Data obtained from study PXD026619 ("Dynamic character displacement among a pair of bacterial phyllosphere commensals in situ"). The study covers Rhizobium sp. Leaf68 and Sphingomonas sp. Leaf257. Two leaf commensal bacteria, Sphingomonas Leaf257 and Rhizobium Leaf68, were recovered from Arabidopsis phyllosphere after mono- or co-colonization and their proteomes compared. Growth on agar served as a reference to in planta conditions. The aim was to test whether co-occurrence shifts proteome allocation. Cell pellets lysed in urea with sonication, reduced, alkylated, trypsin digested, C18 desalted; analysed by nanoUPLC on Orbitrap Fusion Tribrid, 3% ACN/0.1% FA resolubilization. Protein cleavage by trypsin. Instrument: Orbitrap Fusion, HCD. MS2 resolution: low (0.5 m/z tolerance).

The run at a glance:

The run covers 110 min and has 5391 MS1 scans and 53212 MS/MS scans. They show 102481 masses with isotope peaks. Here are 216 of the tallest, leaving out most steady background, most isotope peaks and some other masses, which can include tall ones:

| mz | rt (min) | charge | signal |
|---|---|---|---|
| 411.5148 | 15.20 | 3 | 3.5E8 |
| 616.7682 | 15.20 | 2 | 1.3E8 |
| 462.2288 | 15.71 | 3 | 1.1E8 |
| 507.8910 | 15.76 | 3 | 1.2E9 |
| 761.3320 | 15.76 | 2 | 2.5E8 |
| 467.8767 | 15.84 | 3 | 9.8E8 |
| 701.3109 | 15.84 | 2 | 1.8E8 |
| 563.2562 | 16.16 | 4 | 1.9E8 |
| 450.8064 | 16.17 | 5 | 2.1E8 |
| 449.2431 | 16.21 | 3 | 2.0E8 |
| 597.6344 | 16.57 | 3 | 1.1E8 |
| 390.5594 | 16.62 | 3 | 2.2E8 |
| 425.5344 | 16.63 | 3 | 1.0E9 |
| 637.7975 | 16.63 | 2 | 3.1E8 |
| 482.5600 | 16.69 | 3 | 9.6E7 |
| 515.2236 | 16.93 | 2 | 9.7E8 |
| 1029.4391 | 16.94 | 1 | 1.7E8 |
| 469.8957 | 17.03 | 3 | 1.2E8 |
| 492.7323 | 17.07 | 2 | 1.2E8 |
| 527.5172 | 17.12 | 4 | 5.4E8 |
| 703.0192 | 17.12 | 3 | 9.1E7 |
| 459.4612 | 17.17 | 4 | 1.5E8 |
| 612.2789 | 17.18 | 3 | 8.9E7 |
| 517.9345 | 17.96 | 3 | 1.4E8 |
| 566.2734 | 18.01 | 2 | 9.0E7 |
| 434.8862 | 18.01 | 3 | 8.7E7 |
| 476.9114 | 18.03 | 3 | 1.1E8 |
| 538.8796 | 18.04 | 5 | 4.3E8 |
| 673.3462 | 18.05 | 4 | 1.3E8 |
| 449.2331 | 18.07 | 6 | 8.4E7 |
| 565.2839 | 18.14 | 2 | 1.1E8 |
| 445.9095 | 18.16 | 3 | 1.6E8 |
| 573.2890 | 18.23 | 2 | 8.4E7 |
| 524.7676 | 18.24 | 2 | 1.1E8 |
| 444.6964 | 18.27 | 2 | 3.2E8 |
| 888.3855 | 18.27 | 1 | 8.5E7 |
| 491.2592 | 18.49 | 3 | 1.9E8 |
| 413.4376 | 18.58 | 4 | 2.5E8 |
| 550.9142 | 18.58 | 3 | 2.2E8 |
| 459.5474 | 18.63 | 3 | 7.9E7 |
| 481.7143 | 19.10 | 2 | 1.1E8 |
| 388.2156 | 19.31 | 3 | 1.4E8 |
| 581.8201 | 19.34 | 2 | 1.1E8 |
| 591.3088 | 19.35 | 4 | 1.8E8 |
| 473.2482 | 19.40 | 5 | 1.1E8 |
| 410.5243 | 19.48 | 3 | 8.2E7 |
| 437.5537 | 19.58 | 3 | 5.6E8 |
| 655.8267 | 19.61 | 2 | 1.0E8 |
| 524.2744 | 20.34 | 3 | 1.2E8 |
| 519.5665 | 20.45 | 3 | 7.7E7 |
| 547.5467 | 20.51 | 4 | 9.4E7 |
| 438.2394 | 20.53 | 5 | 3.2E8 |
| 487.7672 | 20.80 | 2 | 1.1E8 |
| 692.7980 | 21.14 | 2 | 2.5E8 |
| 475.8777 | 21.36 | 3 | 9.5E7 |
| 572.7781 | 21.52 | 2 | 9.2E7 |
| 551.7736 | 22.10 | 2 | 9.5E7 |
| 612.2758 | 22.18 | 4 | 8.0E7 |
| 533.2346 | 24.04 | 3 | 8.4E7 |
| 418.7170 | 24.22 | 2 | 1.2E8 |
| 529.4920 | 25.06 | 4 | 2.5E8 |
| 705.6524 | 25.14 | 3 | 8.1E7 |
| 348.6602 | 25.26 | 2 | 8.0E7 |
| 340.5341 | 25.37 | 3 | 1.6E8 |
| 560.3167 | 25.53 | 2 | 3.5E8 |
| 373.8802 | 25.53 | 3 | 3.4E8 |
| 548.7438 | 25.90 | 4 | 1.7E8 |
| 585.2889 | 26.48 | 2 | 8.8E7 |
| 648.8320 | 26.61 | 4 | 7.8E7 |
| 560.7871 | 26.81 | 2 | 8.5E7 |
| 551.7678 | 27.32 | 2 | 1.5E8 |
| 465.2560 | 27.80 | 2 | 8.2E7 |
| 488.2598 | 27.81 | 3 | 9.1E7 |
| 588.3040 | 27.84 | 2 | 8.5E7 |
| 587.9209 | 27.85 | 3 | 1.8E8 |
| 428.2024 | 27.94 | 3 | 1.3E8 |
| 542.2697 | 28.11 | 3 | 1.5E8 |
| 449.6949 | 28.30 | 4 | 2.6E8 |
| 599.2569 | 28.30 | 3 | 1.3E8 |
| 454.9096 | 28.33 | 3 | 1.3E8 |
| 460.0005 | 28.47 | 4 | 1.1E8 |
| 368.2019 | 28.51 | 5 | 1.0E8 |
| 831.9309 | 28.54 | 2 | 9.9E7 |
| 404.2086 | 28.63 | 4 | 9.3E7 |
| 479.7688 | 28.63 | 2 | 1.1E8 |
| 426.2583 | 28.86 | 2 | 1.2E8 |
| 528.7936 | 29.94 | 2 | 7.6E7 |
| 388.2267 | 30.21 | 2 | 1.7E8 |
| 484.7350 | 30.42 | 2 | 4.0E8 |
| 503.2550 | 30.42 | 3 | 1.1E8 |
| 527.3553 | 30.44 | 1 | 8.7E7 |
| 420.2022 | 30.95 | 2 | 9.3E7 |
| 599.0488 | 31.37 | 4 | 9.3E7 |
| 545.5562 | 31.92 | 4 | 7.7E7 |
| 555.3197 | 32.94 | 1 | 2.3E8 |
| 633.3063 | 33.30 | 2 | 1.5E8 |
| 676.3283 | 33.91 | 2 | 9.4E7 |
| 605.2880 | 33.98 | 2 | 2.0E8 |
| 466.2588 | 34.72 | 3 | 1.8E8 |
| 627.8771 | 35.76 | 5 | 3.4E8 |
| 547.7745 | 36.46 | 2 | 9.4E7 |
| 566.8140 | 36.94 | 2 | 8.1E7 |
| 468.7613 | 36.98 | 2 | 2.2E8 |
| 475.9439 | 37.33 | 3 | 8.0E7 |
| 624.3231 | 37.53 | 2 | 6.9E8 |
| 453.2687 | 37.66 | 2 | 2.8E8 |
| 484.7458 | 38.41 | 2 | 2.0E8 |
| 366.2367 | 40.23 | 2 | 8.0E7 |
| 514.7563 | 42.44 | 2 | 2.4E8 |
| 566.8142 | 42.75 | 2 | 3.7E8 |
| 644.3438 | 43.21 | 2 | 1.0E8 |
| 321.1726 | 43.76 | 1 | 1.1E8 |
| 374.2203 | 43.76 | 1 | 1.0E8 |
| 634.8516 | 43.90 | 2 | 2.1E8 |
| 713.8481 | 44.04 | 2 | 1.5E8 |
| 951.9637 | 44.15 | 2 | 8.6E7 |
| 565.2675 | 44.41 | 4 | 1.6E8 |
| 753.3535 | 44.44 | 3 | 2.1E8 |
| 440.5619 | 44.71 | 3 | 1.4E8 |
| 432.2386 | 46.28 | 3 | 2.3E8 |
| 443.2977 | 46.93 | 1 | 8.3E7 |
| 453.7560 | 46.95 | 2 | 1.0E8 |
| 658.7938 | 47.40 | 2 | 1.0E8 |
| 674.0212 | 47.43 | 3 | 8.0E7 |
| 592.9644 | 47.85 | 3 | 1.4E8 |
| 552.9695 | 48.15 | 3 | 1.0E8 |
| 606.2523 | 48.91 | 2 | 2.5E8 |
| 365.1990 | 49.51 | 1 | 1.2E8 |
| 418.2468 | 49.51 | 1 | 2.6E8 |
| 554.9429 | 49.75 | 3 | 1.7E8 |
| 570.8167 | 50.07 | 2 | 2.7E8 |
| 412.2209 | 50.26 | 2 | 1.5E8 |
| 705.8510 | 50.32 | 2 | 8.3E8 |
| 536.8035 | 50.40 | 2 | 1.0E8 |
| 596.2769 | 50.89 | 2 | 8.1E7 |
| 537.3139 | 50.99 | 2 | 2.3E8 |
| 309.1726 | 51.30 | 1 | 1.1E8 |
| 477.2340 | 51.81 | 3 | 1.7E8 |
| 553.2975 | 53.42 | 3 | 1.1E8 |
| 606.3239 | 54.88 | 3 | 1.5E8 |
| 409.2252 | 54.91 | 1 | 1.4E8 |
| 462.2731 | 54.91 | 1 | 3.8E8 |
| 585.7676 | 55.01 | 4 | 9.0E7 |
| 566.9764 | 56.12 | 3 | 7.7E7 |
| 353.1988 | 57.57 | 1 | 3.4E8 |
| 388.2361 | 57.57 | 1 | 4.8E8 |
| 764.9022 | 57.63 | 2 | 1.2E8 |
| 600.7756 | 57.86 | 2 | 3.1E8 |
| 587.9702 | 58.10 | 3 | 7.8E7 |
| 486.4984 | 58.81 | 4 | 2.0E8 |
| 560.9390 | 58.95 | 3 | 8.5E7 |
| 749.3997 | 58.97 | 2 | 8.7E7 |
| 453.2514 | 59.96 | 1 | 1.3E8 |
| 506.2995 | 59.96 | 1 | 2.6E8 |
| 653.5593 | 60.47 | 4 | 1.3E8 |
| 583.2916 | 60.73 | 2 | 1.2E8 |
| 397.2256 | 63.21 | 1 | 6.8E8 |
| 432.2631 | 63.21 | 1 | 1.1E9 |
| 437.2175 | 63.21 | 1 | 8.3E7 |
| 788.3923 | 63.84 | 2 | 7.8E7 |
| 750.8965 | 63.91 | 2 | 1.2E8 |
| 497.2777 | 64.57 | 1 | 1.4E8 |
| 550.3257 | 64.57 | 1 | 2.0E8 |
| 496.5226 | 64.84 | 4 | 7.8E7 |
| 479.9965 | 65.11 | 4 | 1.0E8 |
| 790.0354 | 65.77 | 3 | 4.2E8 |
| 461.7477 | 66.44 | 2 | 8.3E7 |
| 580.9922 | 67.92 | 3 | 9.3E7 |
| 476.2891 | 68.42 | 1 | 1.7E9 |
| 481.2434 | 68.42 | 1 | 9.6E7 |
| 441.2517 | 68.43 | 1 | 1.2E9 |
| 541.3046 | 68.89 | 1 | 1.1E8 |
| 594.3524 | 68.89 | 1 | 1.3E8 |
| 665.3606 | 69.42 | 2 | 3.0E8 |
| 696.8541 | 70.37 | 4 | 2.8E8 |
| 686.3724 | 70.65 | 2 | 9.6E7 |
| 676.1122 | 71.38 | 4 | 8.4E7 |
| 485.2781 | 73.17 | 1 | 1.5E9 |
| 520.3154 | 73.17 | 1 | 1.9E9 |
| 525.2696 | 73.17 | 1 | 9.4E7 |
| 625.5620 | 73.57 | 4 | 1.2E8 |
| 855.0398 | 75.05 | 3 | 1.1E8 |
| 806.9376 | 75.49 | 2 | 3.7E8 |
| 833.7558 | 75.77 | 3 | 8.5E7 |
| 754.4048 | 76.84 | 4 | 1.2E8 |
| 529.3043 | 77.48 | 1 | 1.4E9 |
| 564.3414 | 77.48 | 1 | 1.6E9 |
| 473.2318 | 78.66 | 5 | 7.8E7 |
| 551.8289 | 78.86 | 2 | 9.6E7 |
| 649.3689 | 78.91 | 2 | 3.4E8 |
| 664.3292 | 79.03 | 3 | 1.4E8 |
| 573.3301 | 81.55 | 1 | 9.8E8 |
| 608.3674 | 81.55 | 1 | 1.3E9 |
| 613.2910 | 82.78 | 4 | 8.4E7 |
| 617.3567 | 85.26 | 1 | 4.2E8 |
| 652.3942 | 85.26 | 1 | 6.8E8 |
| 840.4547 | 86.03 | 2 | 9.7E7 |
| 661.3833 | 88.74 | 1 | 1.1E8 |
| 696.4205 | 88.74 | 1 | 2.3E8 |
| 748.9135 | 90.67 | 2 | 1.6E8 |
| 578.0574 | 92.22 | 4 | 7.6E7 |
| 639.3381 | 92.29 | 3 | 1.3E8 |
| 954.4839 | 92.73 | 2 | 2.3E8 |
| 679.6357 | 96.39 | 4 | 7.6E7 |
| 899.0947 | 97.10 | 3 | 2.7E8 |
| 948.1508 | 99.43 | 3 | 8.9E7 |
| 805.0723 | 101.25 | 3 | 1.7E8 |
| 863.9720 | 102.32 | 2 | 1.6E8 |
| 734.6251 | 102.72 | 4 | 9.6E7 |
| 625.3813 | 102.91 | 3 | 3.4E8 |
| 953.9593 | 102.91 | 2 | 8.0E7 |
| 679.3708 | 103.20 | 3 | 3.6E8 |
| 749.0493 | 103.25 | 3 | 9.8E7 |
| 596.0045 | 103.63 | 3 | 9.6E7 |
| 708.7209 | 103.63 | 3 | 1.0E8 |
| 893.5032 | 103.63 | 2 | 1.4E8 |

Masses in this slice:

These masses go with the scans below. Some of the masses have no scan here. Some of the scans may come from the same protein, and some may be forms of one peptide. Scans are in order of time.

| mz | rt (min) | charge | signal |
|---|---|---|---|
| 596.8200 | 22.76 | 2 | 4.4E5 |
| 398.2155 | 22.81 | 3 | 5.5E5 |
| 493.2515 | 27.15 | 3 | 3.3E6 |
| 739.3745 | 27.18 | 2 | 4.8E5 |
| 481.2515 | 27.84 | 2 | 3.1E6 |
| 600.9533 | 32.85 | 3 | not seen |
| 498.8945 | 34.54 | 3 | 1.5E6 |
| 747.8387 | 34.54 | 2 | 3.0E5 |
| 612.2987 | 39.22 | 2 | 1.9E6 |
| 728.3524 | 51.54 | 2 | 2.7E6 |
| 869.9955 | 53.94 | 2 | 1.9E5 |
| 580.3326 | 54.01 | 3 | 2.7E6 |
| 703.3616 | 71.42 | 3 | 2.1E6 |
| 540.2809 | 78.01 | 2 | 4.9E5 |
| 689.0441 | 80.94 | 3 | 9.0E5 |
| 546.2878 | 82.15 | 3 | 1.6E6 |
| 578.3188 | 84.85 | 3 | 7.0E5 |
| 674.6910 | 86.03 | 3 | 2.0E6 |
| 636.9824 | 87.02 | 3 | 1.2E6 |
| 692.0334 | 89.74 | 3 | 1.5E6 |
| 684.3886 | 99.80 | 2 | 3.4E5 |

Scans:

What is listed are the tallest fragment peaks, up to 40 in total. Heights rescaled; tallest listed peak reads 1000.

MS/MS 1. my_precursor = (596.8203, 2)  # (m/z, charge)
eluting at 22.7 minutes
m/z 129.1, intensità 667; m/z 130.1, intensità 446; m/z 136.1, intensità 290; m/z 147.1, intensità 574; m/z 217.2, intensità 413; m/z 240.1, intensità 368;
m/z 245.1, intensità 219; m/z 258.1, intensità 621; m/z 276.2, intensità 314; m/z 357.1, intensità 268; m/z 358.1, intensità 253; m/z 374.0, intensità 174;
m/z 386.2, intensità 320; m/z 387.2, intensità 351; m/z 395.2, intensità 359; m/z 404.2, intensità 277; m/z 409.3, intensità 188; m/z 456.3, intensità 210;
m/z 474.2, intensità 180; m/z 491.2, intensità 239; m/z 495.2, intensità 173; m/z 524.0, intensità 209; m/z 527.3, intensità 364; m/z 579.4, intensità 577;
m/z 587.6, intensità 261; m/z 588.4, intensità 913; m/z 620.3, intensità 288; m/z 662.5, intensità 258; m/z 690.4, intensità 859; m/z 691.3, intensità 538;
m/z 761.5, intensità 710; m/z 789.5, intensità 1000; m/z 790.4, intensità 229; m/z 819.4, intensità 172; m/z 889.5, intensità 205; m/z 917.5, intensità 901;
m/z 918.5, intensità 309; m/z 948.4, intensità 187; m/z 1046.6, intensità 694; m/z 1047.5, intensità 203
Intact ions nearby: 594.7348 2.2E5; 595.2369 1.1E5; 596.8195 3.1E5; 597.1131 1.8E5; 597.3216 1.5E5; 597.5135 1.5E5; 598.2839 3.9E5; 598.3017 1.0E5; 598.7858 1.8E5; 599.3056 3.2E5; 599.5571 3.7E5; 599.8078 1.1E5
Ions assigned: a1 or y1-H2O at 129.1 | imm Y at 136.1 | y1 at 147.1 | y2 at 276.2 | b7 2+ at 395.2 | y3 at 404.2 | b4 at 456.3 | b9 2+ at 524.0 | b5 at 527.3 | precursor-H2O 2+ at 587.6 | b6 at 690.4 | b7 at 789.5 | b7 isotope at 790.4 | a8 at 889.5 | b8 at 917.5 | b8 isotope at 918.5 | b9 at 1046.6 | b9 isotope at 1047.5
Assignment: RLGEAYVQEK, very high, 99%
Protein: a variant or close relative of DNA polymerase I (polA, A0A147J5I3, Sphingomonas sanguinis)

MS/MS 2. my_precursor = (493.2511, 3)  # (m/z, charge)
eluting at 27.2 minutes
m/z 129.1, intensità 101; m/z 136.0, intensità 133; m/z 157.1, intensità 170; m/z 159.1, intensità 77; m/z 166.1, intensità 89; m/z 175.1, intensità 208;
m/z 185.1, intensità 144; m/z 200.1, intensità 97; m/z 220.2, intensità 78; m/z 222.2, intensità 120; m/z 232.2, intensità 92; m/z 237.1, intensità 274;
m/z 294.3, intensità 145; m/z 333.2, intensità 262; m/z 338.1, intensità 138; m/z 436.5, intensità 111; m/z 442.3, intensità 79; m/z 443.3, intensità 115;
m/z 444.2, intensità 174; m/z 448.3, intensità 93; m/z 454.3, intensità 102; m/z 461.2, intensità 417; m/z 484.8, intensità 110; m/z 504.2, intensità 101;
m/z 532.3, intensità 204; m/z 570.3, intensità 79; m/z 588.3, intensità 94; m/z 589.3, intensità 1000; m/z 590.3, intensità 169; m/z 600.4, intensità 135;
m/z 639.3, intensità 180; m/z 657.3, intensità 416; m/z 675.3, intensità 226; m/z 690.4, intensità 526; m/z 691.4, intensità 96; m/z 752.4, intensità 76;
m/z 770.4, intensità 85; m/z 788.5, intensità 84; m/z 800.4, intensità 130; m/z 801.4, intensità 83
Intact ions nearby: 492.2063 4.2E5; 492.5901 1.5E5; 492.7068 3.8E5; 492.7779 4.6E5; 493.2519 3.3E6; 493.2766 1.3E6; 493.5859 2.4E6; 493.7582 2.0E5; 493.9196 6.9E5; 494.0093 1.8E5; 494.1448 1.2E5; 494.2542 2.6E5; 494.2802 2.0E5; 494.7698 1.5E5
Ions assigned: imm Y at 136.0 | y1-H2O at 157.1 | y1 at 175.1 | b2-NH3 at 220.2 | y2 at 232.2 | b2 at 237.1 | y3 at 333.2 | b6 2+ or b3 at 338.1 | y4-NH3 at 444.2 | y4 at 461.2 | y5 at 532.3 | b5-H2O at 570.3 | b5 at 588.3 | y6 at 589.3 | y6 isotope at 590.3 | b6-H2O at 657.3 | b6 at 675.3 | y7 at 690.4 | y7 isotope at 691.4 | b7-H2O at 770.4 | b7 at 788.5
Assignment: VHTSYSLTGAQTGR, very high, 99%
Protein: DNA polymerase I (polA, A0A147J5I3, Sphingomonas sanguinis)

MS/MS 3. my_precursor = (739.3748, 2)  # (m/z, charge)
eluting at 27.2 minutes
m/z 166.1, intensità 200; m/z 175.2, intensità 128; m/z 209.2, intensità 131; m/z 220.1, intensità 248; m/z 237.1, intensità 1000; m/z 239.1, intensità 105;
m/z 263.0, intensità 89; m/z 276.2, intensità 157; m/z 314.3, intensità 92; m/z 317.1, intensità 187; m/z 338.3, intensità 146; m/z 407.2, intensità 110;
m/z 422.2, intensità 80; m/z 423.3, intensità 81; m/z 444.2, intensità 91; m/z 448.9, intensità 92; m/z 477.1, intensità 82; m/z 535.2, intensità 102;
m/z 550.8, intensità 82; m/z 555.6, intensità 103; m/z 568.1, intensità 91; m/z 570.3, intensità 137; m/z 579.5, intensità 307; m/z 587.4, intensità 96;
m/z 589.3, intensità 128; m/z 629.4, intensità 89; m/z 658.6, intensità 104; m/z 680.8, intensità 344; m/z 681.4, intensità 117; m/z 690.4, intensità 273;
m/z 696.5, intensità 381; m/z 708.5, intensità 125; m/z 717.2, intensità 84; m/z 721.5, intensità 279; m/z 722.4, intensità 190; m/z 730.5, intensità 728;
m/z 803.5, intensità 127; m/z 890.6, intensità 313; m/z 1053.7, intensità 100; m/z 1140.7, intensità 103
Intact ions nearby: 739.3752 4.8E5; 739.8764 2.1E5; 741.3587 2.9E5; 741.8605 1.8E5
The same neutral mass as scan 2, in a different charge state and at about the same time. Shared peaks include that scan's b2, y1, y6 and y7.
Ions assigned: y1 at 175.2 | a2 at 209.2 | b2 at 237.1 | b3 at 338.3 | b4-H2O at 407.2 | y4-NH3 at 444.2 | b5-H2O at 570.3 | y6 at 589.3 | y7 at 690.4 | precursor-H2O 2+ at 730.5 | y8 at 803.5 | y9 at 890.6 | y10 at 1053.7 | y11 at 1140.7
Assignment: VHTSYSLTGAQTGR, very high, 99%
Protein: DNA polymerase I (polA, A0A147J5I3, Sphingomonas sanguinis)

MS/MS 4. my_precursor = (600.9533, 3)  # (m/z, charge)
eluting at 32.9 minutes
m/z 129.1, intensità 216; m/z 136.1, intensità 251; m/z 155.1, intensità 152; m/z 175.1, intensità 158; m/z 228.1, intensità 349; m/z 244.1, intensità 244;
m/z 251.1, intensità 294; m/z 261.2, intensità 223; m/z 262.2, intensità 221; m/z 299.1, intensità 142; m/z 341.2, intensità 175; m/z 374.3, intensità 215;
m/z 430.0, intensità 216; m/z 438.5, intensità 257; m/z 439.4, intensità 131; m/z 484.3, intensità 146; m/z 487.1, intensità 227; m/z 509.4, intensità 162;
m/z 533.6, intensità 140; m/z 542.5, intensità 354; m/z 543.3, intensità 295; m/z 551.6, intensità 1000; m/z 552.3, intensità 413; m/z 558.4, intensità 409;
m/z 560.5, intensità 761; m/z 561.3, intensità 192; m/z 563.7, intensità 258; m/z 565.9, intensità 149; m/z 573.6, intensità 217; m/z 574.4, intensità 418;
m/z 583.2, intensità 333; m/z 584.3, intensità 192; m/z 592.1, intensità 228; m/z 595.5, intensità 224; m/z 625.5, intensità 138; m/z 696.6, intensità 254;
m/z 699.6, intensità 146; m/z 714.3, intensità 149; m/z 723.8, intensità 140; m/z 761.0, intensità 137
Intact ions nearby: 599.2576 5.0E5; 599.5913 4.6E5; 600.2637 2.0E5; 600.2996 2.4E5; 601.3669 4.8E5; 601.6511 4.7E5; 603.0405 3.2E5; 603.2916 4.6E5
Ions assigned: no ion series assigned
Assignment: none found

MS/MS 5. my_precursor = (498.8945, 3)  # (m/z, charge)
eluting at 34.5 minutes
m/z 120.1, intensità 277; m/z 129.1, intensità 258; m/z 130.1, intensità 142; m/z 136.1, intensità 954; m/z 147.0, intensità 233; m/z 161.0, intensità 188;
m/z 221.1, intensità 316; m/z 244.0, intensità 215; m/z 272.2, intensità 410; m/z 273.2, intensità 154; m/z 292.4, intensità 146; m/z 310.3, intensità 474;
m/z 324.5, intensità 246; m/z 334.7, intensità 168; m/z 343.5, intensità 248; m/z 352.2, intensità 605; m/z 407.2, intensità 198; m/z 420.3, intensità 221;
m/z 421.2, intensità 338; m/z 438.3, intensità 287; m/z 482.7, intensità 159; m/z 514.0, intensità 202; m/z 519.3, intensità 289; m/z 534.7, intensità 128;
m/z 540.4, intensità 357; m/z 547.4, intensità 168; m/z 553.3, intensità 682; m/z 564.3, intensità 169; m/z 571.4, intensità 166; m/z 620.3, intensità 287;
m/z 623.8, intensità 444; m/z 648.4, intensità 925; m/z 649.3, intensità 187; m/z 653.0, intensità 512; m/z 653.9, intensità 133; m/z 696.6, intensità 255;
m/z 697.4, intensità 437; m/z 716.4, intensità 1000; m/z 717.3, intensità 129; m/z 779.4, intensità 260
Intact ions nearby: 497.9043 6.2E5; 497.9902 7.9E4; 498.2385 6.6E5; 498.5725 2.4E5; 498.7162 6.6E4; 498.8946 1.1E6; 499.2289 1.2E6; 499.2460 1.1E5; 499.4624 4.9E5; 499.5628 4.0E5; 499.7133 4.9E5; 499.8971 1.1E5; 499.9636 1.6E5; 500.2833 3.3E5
Ions assigned: imm F at 120.1 | y1-H2O at 129.1 | imm Y at 136.1 | y1 at 147.0 | a2 at 221.1 | y2 at 310.3 | y3-H2O at 420.3 | y3-NH3 at 421.2 | y3 at 438.3 | b4 at 519.3 | y4 at 553.3 | y9 2+ at 623.8 | b5 at 648.4 | b5 isotope at 649.3 | y10 2+ at 697.4 | y5 at 716.4 | y5 isotope at 717.3 | b6 at 779.4
Assignment: TFRNEMYDQYK, very high, 99%
Protein: DNA polymerase I (polA, A0A147J5I3, Sphingomonas sanguinis)

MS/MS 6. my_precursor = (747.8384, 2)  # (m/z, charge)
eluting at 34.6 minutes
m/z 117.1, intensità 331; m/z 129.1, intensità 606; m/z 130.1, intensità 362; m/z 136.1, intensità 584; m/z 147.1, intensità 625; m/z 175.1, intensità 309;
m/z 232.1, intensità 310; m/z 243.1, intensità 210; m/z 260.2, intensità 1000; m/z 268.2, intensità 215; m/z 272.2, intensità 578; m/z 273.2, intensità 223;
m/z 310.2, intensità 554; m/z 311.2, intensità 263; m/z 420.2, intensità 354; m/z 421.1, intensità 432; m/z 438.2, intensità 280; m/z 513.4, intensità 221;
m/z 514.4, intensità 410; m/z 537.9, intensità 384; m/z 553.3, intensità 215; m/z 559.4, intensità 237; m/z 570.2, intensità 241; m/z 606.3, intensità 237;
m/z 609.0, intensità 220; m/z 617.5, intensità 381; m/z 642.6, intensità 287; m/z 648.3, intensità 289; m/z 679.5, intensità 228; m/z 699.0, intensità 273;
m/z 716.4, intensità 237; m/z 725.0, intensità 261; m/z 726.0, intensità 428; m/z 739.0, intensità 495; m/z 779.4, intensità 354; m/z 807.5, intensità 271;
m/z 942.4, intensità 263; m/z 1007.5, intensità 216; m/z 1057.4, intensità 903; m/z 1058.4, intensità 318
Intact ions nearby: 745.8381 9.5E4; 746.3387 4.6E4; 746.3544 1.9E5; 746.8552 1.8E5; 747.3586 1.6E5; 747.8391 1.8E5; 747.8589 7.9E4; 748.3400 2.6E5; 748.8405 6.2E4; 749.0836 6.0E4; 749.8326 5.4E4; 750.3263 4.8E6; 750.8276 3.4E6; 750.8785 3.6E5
The same neutral mass as scan 5, at another charge and at about the same time. Shared peaks include scan 5's b5, b6, y1, y2, y3, y4 and y5.
Ions assigned: y1-H2O at 129.1 | imm Y at 136.1 | y1 at 147.1 | y2 at 310.2 | y3-H2O at 420.2 | y3 at 438.2 | y4 at 553.3 | b5 at 648.3 | y5 at 716.4 | precursor-H2O 2+ at 739.0 | b6 at 779.4 | b7 at 942.4 | b8 at 1057.4 | b8 isotope at 1058.4
Assignment: TFRNEMYDQYK, very high, 99%
Protein: DNA polymerase I (polA, A0A147J5I3, Sphingomonas sanguinis)

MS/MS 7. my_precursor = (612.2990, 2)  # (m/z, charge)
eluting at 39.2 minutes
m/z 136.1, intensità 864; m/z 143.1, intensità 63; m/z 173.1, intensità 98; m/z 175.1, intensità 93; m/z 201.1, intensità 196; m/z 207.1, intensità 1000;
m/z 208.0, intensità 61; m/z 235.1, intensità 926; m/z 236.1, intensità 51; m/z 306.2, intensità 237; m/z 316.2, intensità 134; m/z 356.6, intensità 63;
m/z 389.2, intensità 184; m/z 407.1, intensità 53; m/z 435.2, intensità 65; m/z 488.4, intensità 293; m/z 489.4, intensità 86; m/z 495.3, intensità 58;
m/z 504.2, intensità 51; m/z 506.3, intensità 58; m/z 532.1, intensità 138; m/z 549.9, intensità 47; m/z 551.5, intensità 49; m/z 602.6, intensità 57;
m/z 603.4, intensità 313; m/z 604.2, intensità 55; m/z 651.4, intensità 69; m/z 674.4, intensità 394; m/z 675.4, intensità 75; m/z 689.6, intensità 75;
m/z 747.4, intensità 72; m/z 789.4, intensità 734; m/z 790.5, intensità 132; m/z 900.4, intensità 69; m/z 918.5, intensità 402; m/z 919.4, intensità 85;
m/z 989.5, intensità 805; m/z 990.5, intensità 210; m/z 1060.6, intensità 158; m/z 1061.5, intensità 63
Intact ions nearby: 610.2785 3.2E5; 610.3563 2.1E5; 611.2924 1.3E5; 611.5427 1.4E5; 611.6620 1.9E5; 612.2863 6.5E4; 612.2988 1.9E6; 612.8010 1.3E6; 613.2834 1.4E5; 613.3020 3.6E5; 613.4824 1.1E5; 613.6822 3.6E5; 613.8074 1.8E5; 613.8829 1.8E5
Ions assigned: y1 at 175.1 | a2 at 207.1 | b2 at 235.1 | b3 at 306.2 | y3 at 389.2 | b4 at 435.2 | y4 at 488.4 | y4 isotope at 489.4 | y9 2+ at 495.3 | y6 at 674.4 | y6 isotope at 675.4 | y7 at 789.4 | y7 isotope at 790.5 | y8-H2O at 900.4 | y8 at 918.5 | y8 isotope at 919.4 | y9 at 989.5 | y9 isotope at 990.5 | y10 at 1060.6 | y10 isotope at 1061.5
Assignment: YAAEDADVTLR, very high, 99%
Protein: DNA polymerase I (polA, A0A147J5I3, Sphingomonas sanguinis)

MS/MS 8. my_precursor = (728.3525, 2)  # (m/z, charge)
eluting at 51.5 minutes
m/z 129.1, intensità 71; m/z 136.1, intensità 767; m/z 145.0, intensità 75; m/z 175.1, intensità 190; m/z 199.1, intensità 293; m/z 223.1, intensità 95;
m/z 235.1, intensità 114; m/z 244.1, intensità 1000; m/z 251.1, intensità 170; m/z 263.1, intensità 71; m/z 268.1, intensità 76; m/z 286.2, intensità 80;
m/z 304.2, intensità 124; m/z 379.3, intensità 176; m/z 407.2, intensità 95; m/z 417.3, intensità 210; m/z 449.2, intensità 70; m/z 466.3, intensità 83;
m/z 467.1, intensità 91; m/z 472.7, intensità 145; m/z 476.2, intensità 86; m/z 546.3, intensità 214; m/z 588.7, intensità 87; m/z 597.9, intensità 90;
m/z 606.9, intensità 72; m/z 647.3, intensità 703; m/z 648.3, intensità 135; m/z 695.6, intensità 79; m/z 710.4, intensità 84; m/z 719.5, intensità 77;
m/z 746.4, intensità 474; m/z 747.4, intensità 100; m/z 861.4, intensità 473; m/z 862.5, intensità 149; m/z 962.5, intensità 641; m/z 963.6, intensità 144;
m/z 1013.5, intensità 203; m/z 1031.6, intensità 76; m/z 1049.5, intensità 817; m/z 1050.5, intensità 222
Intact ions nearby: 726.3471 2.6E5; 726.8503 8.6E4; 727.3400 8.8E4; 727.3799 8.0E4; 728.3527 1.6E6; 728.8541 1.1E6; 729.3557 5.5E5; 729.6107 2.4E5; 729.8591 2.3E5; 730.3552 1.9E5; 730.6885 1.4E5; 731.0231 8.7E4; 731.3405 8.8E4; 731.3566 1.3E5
Ions assigned: imm Y at 136.1 | b2 at 145.0 | y1 at 175.1 | b3 at 244.1 | y2-H2O at 286.2 | y2 at 304.2 | a4 at 379.3 | b4 at 407.2 | y3 at 417.3 | a5 at 466.3 | y8-H2O 2+ at 472.7 | b5-H2O at 476.2 | y4 at 546.3 | y10-H2O 2+ at 597.9 | y10 2+ at 606.9 | y5 at 647.3 | y5 isotope at 648.3 | b7 at 710.4 | precursor-H2O 2+ at 719.5 | y6 at 746.4 | y6 isotope at 747.4 | y7 at 861.4 | y7 isotope at 862.5 | y8 at 962.5 | y8 isotope at 963.6 | y9-H2O at 1031.6 | y9 at 1049.5 | y9 isotope at 1050.5
Assignment: SGVYSTDVTELER, very high, 99%
Protein: DNA polymerase I (polA, A0A147J5I3, Sphingomonas sanguinis)

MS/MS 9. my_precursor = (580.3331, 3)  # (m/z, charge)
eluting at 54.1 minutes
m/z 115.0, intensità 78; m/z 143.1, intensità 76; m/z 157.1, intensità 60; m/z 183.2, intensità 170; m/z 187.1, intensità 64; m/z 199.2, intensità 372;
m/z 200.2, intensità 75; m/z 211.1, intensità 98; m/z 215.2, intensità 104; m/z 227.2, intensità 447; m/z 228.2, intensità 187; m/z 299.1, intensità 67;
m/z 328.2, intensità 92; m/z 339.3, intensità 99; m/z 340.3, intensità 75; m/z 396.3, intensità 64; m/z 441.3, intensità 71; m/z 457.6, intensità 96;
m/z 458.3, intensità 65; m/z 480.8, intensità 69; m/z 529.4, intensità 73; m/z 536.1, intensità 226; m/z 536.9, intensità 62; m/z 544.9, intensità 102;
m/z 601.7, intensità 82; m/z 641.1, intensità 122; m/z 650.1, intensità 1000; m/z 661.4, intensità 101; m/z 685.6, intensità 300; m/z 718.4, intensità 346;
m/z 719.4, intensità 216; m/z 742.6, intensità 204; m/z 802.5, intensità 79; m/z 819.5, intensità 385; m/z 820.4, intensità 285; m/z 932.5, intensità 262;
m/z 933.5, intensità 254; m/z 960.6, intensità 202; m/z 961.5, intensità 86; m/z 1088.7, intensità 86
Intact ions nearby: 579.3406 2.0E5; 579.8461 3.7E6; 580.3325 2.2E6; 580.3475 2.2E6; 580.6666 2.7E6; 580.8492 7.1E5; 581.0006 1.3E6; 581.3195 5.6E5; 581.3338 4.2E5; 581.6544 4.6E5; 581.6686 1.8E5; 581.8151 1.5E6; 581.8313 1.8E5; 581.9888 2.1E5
Ions assigned: a2 at 115.0 | b2 at 143.1 | y1-H2O at 157.1 | b5 at 441.3 | y13 3+ at 457.6 | y9 2+ at 480.8 | y4 at 529.4 | y10 2+ at 544.9 | y11 2+ at 601.7 | y12-H2O 2+ at 641.1 | y12 2+ at 650.1 | y13 2+ at 685.6 | y14 2+ at 742.6 | y7 at 802.5 | y9 at 960.6 | y9 isotope at 961.5 | y10 at 1088.7
Assignment: AAINAPIQGTSADIIKR, very high, 99%
Protein: DNA polymerase I (polA, A0A147J5I3, Sphingomonas sanguinis)

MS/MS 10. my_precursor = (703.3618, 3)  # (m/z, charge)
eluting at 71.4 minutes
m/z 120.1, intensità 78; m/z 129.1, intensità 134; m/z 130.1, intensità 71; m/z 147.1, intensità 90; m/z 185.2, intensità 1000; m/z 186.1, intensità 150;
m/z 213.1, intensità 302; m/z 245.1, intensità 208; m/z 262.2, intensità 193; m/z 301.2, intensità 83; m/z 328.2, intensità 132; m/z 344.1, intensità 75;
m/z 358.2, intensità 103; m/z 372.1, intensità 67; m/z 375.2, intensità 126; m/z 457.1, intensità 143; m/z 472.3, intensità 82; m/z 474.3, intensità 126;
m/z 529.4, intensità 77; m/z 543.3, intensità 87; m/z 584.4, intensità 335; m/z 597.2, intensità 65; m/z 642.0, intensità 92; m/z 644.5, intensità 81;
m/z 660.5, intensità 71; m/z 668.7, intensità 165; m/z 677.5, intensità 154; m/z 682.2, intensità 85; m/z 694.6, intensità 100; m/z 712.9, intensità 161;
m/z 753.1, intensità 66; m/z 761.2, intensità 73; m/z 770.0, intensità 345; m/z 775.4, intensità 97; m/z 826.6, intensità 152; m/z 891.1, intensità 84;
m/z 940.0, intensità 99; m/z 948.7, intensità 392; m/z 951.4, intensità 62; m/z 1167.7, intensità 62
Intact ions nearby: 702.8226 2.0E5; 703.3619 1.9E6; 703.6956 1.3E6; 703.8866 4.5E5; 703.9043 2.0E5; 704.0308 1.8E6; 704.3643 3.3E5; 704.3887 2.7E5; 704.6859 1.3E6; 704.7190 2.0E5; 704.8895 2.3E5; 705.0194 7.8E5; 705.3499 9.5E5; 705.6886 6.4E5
Ions assigned: y1-H2O at 129.1 | y1 at 147.1 | a2 at 185.2 | b2 at 213.1 | y2-NH3 at 245.1 | y2 at 262.2 | b3 at 328.2 | y3-NH3 at 358.2 | y3 at 375.2 | b4 at 457.1 | y4 at 474.3 | y11 2+ at 584.4 | y12 2+ at 642.0 | y6 at 644.5 | y13 2+ at 677.5 | y14 2+ at 712.9 | y15 2+ at 770.0 | y7 at 775.4 | y16 2+ at 826.6 | y17 2+ at 891.1 | y18 2+ at 948.7 | y11 at 1167.7
Assignment: LVDEINAADGPTHMAVVLDK, very high, 99%
Protein: DNA polymerase I (polA, A0A147J5I3, Sphingomonas sanguinis)

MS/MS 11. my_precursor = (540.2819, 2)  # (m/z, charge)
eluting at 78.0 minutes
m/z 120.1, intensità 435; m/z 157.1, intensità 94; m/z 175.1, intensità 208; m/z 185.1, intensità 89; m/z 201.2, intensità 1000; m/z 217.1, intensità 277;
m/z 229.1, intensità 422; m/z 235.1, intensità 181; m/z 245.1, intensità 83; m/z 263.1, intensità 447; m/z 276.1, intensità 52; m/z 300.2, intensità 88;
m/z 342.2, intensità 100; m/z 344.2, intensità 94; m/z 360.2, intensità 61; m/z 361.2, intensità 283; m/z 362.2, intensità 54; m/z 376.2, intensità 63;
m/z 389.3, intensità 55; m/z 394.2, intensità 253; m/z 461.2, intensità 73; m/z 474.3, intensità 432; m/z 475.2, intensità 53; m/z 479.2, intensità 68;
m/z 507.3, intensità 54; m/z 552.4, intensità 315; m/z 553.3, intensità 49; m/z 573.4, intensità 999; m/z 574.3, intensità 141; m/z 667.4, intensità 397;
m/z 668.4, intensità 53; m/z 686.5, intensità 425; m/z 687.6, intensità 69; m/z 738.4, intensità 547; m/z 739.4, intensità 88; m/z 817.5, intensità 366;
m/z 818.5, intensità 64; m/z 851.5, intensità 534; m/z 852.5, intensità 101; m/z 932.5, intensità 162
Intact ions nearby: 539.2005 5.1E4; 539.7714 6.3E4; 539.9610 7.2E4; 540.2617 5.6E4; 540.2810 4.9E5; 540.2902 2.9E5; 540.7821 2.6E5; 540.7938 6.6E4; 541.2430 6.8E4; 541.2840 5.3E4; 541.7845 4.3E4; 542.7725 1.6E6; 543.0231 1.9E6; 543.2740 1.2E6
Ions assigned: y1-H2O at 157.1 | y1 at 175.1 | a2 at 235.1 | b2-H2O at 245.1 | b2 at 263.1 | y3 at 361.2 | y3 isotope at 362.2 | b3-H2O at 376.2 | b3 at 394.2 | y4 at 474.3 | y4 isotope at 475.2 | a4 at 479.2 | b4 at 507.3 | y5 at 573.4 | y5 isotope at 574.3 | y6 at 686.5 | y6 isotope at 687.6 | y7 at 817.5 | y7 isotope at 818.5 | y8 at 932.5
Assignment: FDMIVLGER, very high, 99%
Protein: DNA polymerase I (polA, A0A147J5I3, Sphingomonas sanguinis)

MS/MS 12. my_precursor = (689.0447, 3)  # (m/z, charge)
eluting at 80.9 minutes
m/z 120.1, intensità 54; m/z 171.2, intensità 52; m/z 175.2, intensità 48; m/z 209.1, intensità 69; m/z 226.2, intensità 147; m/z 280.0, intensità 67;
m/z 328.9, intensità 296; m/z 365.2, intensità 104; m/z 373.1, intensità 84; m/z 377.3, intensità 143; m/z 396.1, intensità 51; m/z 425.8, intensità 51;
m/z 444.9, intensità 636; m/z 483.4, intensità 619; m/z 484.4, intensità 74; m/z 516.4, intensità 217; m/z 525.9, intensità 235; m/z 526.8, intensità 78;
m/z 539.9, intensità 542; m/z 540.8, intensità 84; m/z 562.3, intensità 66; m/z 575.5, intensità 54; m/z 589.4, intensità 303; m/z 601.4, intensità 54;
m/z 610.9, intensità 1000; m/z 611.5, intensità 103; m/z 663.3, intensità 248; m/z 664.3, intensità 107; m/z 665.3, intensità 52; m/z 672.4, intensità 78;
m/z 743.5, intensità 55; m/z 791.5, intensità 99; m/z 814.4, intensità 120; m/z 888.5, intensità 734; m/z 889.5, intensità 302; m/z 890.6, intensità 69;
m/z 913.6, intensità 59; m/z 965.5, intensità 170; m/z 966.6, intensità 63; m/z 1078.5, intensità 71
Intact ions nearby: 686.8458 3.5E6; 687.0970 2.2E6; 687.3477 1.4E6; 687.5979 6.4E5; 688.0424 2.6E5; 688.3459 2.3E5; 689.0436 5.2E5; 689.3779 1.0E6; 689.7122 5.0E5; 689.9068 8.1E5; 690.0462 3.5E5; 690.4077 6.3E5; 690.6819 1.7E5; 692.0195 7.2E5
Ions assigned: imm F at 120.1 | y1 at 175.2 | b2 at 209.1 | b6 2+ at 328.9 | b3 at 365.2 | b7 2+ at 377.3 | y7 2+ at 444.9 | b9 2+ at 483.4 | y4 at 516.4 | b10 2+ at 539.9 | b11 2+ at 589.4 | y5 at 663.3 | y5 isotope at 664.3 | y6 at 791.5 | y7 at 888.5 | b9 at 965.5 | b9 isotope at 966.6 | b10 at 1078.5
Assignment: AHRPPPPPDLVPQFPMIR, very high, 99%
Protein: DNA polymerase I (polA, A0A147J5I3, Sphingomonas sanguinis)

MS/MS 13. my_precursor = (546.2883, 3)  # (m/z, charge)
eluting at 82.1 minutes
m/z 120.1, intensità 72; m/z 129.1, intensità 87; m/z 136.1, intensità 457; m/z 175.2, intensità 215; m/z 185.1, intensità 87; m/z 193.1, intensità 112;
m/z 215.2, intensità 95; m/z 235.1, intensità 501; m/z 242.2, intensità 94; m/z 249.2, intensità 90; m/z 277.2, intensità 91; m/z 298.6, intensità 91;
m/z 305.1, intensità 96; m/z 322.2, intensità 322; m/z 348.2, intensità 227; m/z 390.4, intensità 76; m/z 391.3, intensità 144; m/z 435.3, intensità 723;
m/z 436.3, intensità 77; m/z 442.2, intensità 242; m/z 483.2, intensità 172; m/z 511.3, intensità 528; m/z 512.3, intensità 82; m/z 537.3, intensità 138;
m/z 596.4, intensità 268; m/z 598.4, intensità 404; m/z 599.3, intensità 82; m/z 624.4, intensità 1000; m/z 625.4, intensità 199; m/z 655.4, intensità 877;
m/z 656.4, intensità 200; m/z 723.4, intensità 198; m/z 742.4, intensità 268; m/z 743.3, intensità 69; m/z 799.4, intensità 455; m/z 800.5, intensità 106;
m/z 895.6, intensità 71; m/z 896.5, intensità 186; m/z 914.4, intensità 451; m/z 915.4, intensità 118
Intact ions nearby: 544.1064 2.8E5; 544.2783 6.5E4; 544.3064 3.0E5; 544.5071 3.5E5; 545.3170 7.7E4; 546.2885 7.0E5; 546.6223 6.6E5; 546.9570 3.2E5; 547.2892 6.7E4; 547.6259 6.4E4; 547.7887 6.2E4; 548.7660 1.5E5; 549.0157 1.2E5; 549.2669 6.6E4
Ions assigned: imm F at 120.1 | imm Y at 136.1 | y1 at 175.2 | b2 at 235.1 | y2-NH3 at 305.1 | y2 at 322.2 | b3 at 348.2 | y7-H2O 2+ at 391.3 | y3 at 435.3 | y3 isotope at 436.3 | b4 at 511.3 | b4 isotope at 512.3 | a5 at 596.4 | y4 at 598.4 | y4 isotope at 599.3 | b5 at 624.4 | b5 isotope at 625.4 | y5 at 655.4 | y5 isotope at 656.4 | b6 at 723.4 | y6 at 742.4 | y6 isotope at 743.3 | y7 at 799.4 | y7 isotope at 800.5 | b8 at 895.6 | y8-H2O at 896.5 | y8 at 914.4 | y8 isotope at 915.4
Assignment: PHLYLVDGSGYIFR, very high, 99%
Protein: DNA polymerase I (polA, A0A147J5I3, Sphingomonas sanguinis)

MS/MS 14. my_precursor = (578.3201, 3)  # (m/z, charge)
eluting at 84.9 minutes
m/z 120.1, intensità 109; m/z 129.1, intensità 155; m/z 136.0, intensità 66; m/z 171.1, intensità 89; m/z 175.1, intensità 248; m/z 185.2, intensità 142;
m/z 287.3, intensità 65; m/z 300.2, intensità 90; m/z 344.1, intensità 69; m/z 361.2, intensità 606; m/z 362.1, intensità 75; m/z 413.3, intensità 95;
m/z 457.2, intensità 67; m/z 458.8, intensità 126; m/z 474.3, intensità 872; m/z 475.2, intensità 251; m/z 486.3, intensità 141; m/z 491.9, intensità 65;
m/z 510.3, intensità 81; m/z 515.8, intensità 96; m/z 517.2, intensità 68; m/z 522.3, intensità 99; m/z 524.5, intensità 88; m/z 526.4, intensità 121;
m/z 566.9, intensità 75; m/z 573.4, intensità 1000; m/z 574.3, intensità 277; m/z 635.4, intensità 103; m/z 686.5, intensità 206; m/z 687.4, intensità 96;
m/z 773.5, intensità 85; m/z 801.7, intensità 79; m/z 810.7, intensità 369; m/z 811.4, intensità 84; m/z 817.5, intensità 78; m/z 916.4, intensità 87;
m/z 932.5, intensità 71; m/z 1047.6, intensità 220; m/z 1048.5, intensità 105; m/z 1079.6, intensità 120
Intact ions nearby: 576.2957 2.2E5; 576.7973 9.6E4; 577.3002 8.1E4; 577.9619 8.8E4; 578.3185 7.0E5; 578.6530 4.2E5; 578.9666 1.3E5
Relative to scan 11, the neutral mass is about 653.39 Da heavier. Recurring here: scan 11's y1, y3, y4, y5, y6, y7 and y8. Shifted by that mass: that scan's b2 to 916.4 (b8 here), b3 to 1047.6 (b9 here).
Ions assigned: imm F at 120.1 | b2 at 171.1 | y1 at 175.1 | y3-NH3 at 344.1 | y3 at 361.2 | y3 isotope at 362.1 | b4 at 413.3 | y4-NH3 at 457.2 | b8 2+ at 458.8 | y4 at 474.3 | y4 isotope at 475.2 | b9 2+ at 524.5 | b5 at 526.4 | y5 at 573.4 | y5 isotope at 574.3 | y6 at 686.5 | y6 isotope at 687.4 | y14 2+ at 810.7 | y7 at 817.5 | b8 at 916.4 | y8 at 932.5 | b9 at 1047.6 | b9 isotope at 1048.5 | y9 at 1079.6
Assignment: IGQNLKFDMIVLGER, very high, 99%
Protein: DNA polymerase I (polA, A0A147J5I3, Sphingomonas sanguinis)

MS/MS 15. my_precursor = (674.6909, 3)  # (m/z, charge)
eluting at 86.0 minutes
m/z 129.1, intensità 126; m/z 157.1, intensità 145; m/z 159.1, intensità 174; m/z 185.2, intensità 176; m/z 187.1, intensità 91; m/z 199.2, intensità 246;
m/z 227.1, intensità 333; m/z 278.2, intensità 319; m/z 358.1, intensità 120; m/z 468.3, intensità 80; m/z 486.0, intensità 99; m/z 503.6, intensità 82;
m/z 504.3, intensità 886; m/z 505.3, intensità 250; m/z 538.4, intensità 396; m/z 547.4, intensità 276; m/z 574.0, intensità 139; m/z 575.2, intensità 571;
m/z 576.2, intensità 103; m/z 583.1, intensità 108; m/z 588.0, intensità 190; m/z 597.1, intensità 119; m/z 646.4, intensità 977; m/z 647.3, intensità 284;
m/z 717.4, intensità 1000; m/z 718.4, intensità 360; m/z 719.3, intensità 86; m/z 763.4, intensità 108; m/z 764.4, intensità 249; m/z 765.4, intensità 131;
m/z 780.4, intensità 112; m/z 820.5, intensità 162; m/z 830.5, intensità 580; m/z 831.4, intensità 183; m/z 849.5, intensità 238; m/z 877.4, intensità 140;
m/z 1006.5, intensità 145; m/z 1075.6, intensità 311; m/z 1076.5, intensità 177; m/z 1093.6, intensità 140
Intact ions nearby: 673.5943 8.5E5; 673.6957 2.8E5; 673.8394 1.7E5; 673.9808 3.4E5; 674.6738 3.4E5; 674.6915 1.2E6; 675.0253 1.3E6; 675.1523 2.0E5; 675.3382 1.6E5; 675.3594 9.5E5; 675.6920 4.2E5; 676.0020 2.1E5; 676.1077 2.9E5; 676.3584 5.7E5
Ions assigned: y1-H2O at 129.1 | a2 at 199.2 | b2 at 227.1 | y2 at 278.2 | b9 2+ at 503.6 | y4 at 504.3 | y4 isotope at 505.3 | b10-H2O 2+ at 538.4 | b10 2+ at 547.4 | y5 at 575.2 | y5 isotope at 576.2 | b11-H2O 2+ at 588.0 | b11 2+ at 597.1 | y6 at 646.4 | y6 isotope at 647.3 | y7 at 717.4 | y7 isotope at 718.4 | b7 at 764.4 | b7 isotope at 765.4 | y8 at 830.5 | y8 isotope at 831.4 | b8 at 877.4 | b9 at 1006.5 | b10-H2O at 1075.6 | b10-H2O isotope at 1076.5 | b10 at 1093.6
Assignment: LIVEHGDLESVLAAAPEMK, very high, 99%
Protein: DNA polymerase I (polA, A0A147J5I3, Sphingomonas sanguinis)

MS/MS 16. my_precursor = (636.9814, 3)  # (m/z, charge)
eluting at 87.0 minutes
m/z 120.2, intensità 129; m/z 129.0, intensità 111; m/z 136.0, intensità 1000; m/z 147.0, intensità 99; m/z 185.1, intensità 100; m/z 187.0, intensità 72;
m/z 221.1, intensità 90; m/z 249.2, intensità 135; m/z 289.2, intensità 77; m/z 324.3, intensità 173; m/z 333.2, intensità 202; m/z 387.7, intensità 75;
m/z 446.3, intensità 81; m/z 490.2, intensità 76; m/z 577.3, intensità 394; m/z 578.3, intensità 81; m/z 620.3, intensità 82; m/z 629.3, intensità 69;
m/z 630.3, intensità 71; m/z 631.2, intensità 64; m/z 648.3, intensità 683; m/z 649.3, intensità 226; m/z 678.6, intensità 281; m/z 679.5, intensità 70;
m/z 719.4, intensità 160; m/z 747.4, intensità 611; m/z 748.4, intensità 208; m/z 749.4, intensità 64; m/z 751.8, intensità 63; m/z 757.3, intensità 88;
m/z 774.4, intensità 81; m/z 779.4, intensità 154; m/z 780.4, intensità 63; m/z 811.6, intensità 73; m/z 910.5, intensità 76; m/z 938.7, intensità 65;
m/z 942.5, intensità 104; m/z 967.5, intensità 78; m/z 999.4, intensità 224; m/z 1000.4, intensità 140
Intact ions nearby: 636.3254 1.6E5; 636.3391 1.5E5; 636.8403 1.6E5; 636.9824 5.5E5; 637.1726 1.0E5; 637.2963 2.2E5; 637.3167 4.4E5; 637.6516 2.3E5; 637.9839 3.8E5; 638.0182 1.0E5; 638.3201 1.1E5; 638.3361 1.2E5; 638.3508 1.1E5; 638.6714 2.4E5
Ions assigned: imm Y at 136.0 | y1 at 147.0 | y2 at 333.2 | y3 at 446.3 | y4 or b6 at 577.3 | a7 at 620.3 | b7-H2O at 630.3 | b7 at 648.3 | b7 isotope at 649.3 | y5 at 678.6 | y5 isotope at 679.5 | b8 at 747.4 | b8 isotope at 748.4 | y6 at 779.4 | y6 isotope at 780.4 | b9 at 910.5 | y7 at 942.5 | b10 at 967.5 | y8 at 999.4 | y8 isotope at 1000.4
Assignment: HGEPVGAVYGYTTMLWK, very high, 99%
Protein: DNA polymerase I (polA, A0A147J5I3, Sphingomonas sanguinis)

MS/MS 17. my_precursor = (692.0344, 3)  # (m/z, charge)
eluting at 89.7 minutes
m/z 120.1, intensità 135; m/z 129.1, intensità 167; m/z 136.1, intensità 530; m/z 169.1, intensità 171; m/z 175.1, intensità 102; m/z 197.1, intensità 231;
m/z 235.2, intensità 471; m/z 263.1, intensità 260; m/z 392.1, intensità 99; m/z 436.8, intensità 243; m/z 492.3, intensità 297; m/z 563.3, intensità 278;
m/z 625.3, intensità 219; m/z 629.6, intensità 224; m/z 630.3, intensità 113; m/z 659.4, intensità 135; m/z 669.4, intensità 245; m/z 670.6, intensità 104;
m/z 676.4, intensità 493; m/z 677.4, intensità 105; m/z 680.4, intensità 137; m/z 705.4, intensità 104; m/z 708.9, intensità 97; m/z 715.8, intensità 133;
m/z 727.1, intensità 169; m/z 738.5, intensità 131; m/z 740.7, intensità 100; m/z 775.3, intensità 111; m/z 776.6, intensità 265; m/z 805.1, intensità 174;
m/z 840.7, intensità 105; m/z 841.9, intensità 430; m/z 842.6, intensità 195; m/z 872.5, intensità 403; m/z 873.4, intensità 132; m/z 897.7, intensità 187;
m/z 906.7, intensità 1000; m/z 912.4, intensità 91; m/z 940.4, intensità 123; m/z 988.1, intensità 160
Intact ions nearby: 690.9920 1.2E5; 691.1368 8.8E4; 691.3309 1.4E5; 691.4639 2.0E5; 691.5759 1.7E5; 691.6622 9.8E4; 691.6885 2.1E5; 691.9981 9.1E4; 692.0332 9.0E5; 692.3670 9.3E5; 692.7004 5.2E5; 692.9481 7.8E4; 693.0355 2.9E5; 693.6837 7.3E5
Ions assigned: imm Y at 136.1 | y1 at 175.1 | a2 at 235.2 | b2 at 263.1 | b3 at 392.1 | y8 2+ at 436.8 | y4 at 492.3 | y5 at 563.3 | y6-NH3 or y17 3+ at 659.4 | y12 2+ at 669.4 | y6 at 676.4 | y6 isotope at 677.4 | y13 2+ at 727.1 | y7 at 775.3 | y14 2+ at 776.6 | y15 2+ at 841.9 | y8 at 872.5 | y8 isotope at 873.4 | y16 2+ at 906.7 | y17 2+ at 988.1
Assignment: VYEMVDRPLVPVIAGMER, very high, 99%
Protein: DNA polymerase I (polA, A0A147J5I3, Sphingomonas sanguinis)

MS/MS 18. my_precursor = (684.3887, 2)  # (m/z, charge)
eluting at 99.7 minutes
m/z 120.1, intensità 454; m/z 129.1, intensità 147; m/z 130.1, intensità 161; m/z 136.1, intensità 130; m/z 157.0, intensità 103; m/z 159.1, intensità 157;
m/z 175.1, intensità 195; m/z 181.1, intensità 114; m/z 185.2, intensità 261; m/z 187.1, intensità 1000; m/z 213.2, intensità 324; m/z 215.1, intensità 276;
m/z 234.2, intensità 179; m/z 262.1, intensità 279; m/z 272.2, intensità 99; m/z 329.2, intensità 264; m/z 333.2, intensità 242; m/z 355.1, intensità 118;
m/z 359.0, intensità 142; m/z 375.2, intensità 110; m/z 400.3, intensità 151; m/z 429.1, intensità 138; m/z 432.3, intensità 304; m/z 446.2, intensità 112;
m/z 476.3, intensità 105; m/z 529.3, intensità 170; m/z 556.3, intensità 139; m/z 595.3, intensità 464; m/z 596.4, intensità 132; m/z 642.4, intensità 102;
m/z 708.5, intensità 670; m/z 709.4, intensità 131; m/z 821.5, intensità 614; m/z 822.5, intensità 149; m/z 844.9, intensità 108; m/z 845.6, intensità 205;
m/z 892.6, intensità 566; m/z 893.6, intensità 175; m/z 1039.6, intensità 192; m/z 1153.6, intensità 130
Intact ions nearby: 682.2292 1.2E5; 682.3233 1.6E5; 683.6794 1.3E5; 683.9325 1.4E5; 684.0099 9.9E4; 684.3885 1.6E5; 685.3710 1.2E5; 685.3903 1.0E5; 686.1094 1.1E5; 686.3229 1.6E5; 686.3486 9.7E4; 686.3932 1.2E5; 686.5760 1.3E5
Ions assigned: imm F at 120.1 | imm Y at 136.1 | y1-H2O at 157.0 | y1 at 175.1 | a2 at 187.1 | b2 at 215.1 | y2 at 262.1 | b3 at 329.2 | y3 at 375.2 | y4 at 432.3 | b4 at 476.3 | b5-H2O at 529.3 | y5 at 595.3 | y5 isotope at 596.4 | b6-H2O at 642.4 | y6 at 708.5 | y6 isotope at 709.4 | y7 at 821.5 | y7 isotope at 822.5 | y8 at 892.6 | y8 isotope at 893.6 | y9 at 1039.6 | y10 at 1153.6
Assignment: TINFAILYGISR, very high, 99%
Protein: DNA polymerase I (polA, A0A147J5I3, Sphingomonas sanguinis)

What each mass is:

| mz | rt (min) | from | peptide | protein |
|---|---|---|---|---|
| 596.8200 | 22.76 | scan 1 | RLGEAYVQEK | a variant or close relative of polA |
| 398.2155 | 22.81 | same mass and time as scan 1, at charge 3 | RLGEAYVQEK | a variant or close relative of polA |
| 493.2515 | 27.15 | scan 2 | VHTSYSLTGAQTGR | polA |
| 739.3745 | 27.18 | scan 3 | VHTSYSLTGAQTGR | polA |
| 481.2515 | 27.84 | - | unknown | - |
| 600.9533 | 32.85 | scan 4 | unknown | - |
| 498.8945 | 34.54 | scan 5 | TFRNEMYDQYK | polA |
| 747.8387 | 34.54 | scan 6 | TFRNEMYDQYK | polA |
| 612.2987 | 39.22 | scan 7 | YAAEDADVTLR | polA |
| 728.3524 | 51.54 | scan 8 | SGVYSTDVTELER | polA |
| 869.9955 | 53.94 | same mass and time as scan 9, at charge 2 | AAINAPIQGTSADIIKR | polA |
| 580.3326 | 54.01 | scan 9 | AAINAPIQGTSADIIKR | polA |
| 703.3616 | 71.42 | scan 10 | LVDEINAADGPTHMAVVLDK | polA |
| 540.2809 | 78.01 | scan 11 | FDMIVLGER | polA |
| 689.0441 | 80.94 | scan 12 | AHRPPPPPDLVPQFPMIR | polA |
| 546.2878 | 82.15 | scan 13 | PHLYLVDGSGYIFR | polA |
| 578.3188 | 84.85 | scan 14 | IGQNLKFDMIVLGER | polA |
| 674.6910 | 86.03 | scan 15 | LIVEHGDLESVLAAAPEMK | polA |
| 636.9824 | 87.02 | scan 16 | HGEPVGAVYGYTTMLWK | polA |
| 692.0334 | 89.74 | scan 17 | VYEMVDRPLVPVIAGMER | polA |
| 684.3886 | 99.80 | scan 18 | TINFAILYGISR | polA |

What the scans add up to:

- Scans 1, 2, 3, 5, 6, 7, 8, 9, 10, 11, 12, 13, 14, 15, 16, 17 and 18: 15 peptides of DNA polymerase I (polA, A0A147J5I3, Sphingomonas sanguinis) or of its close relatives.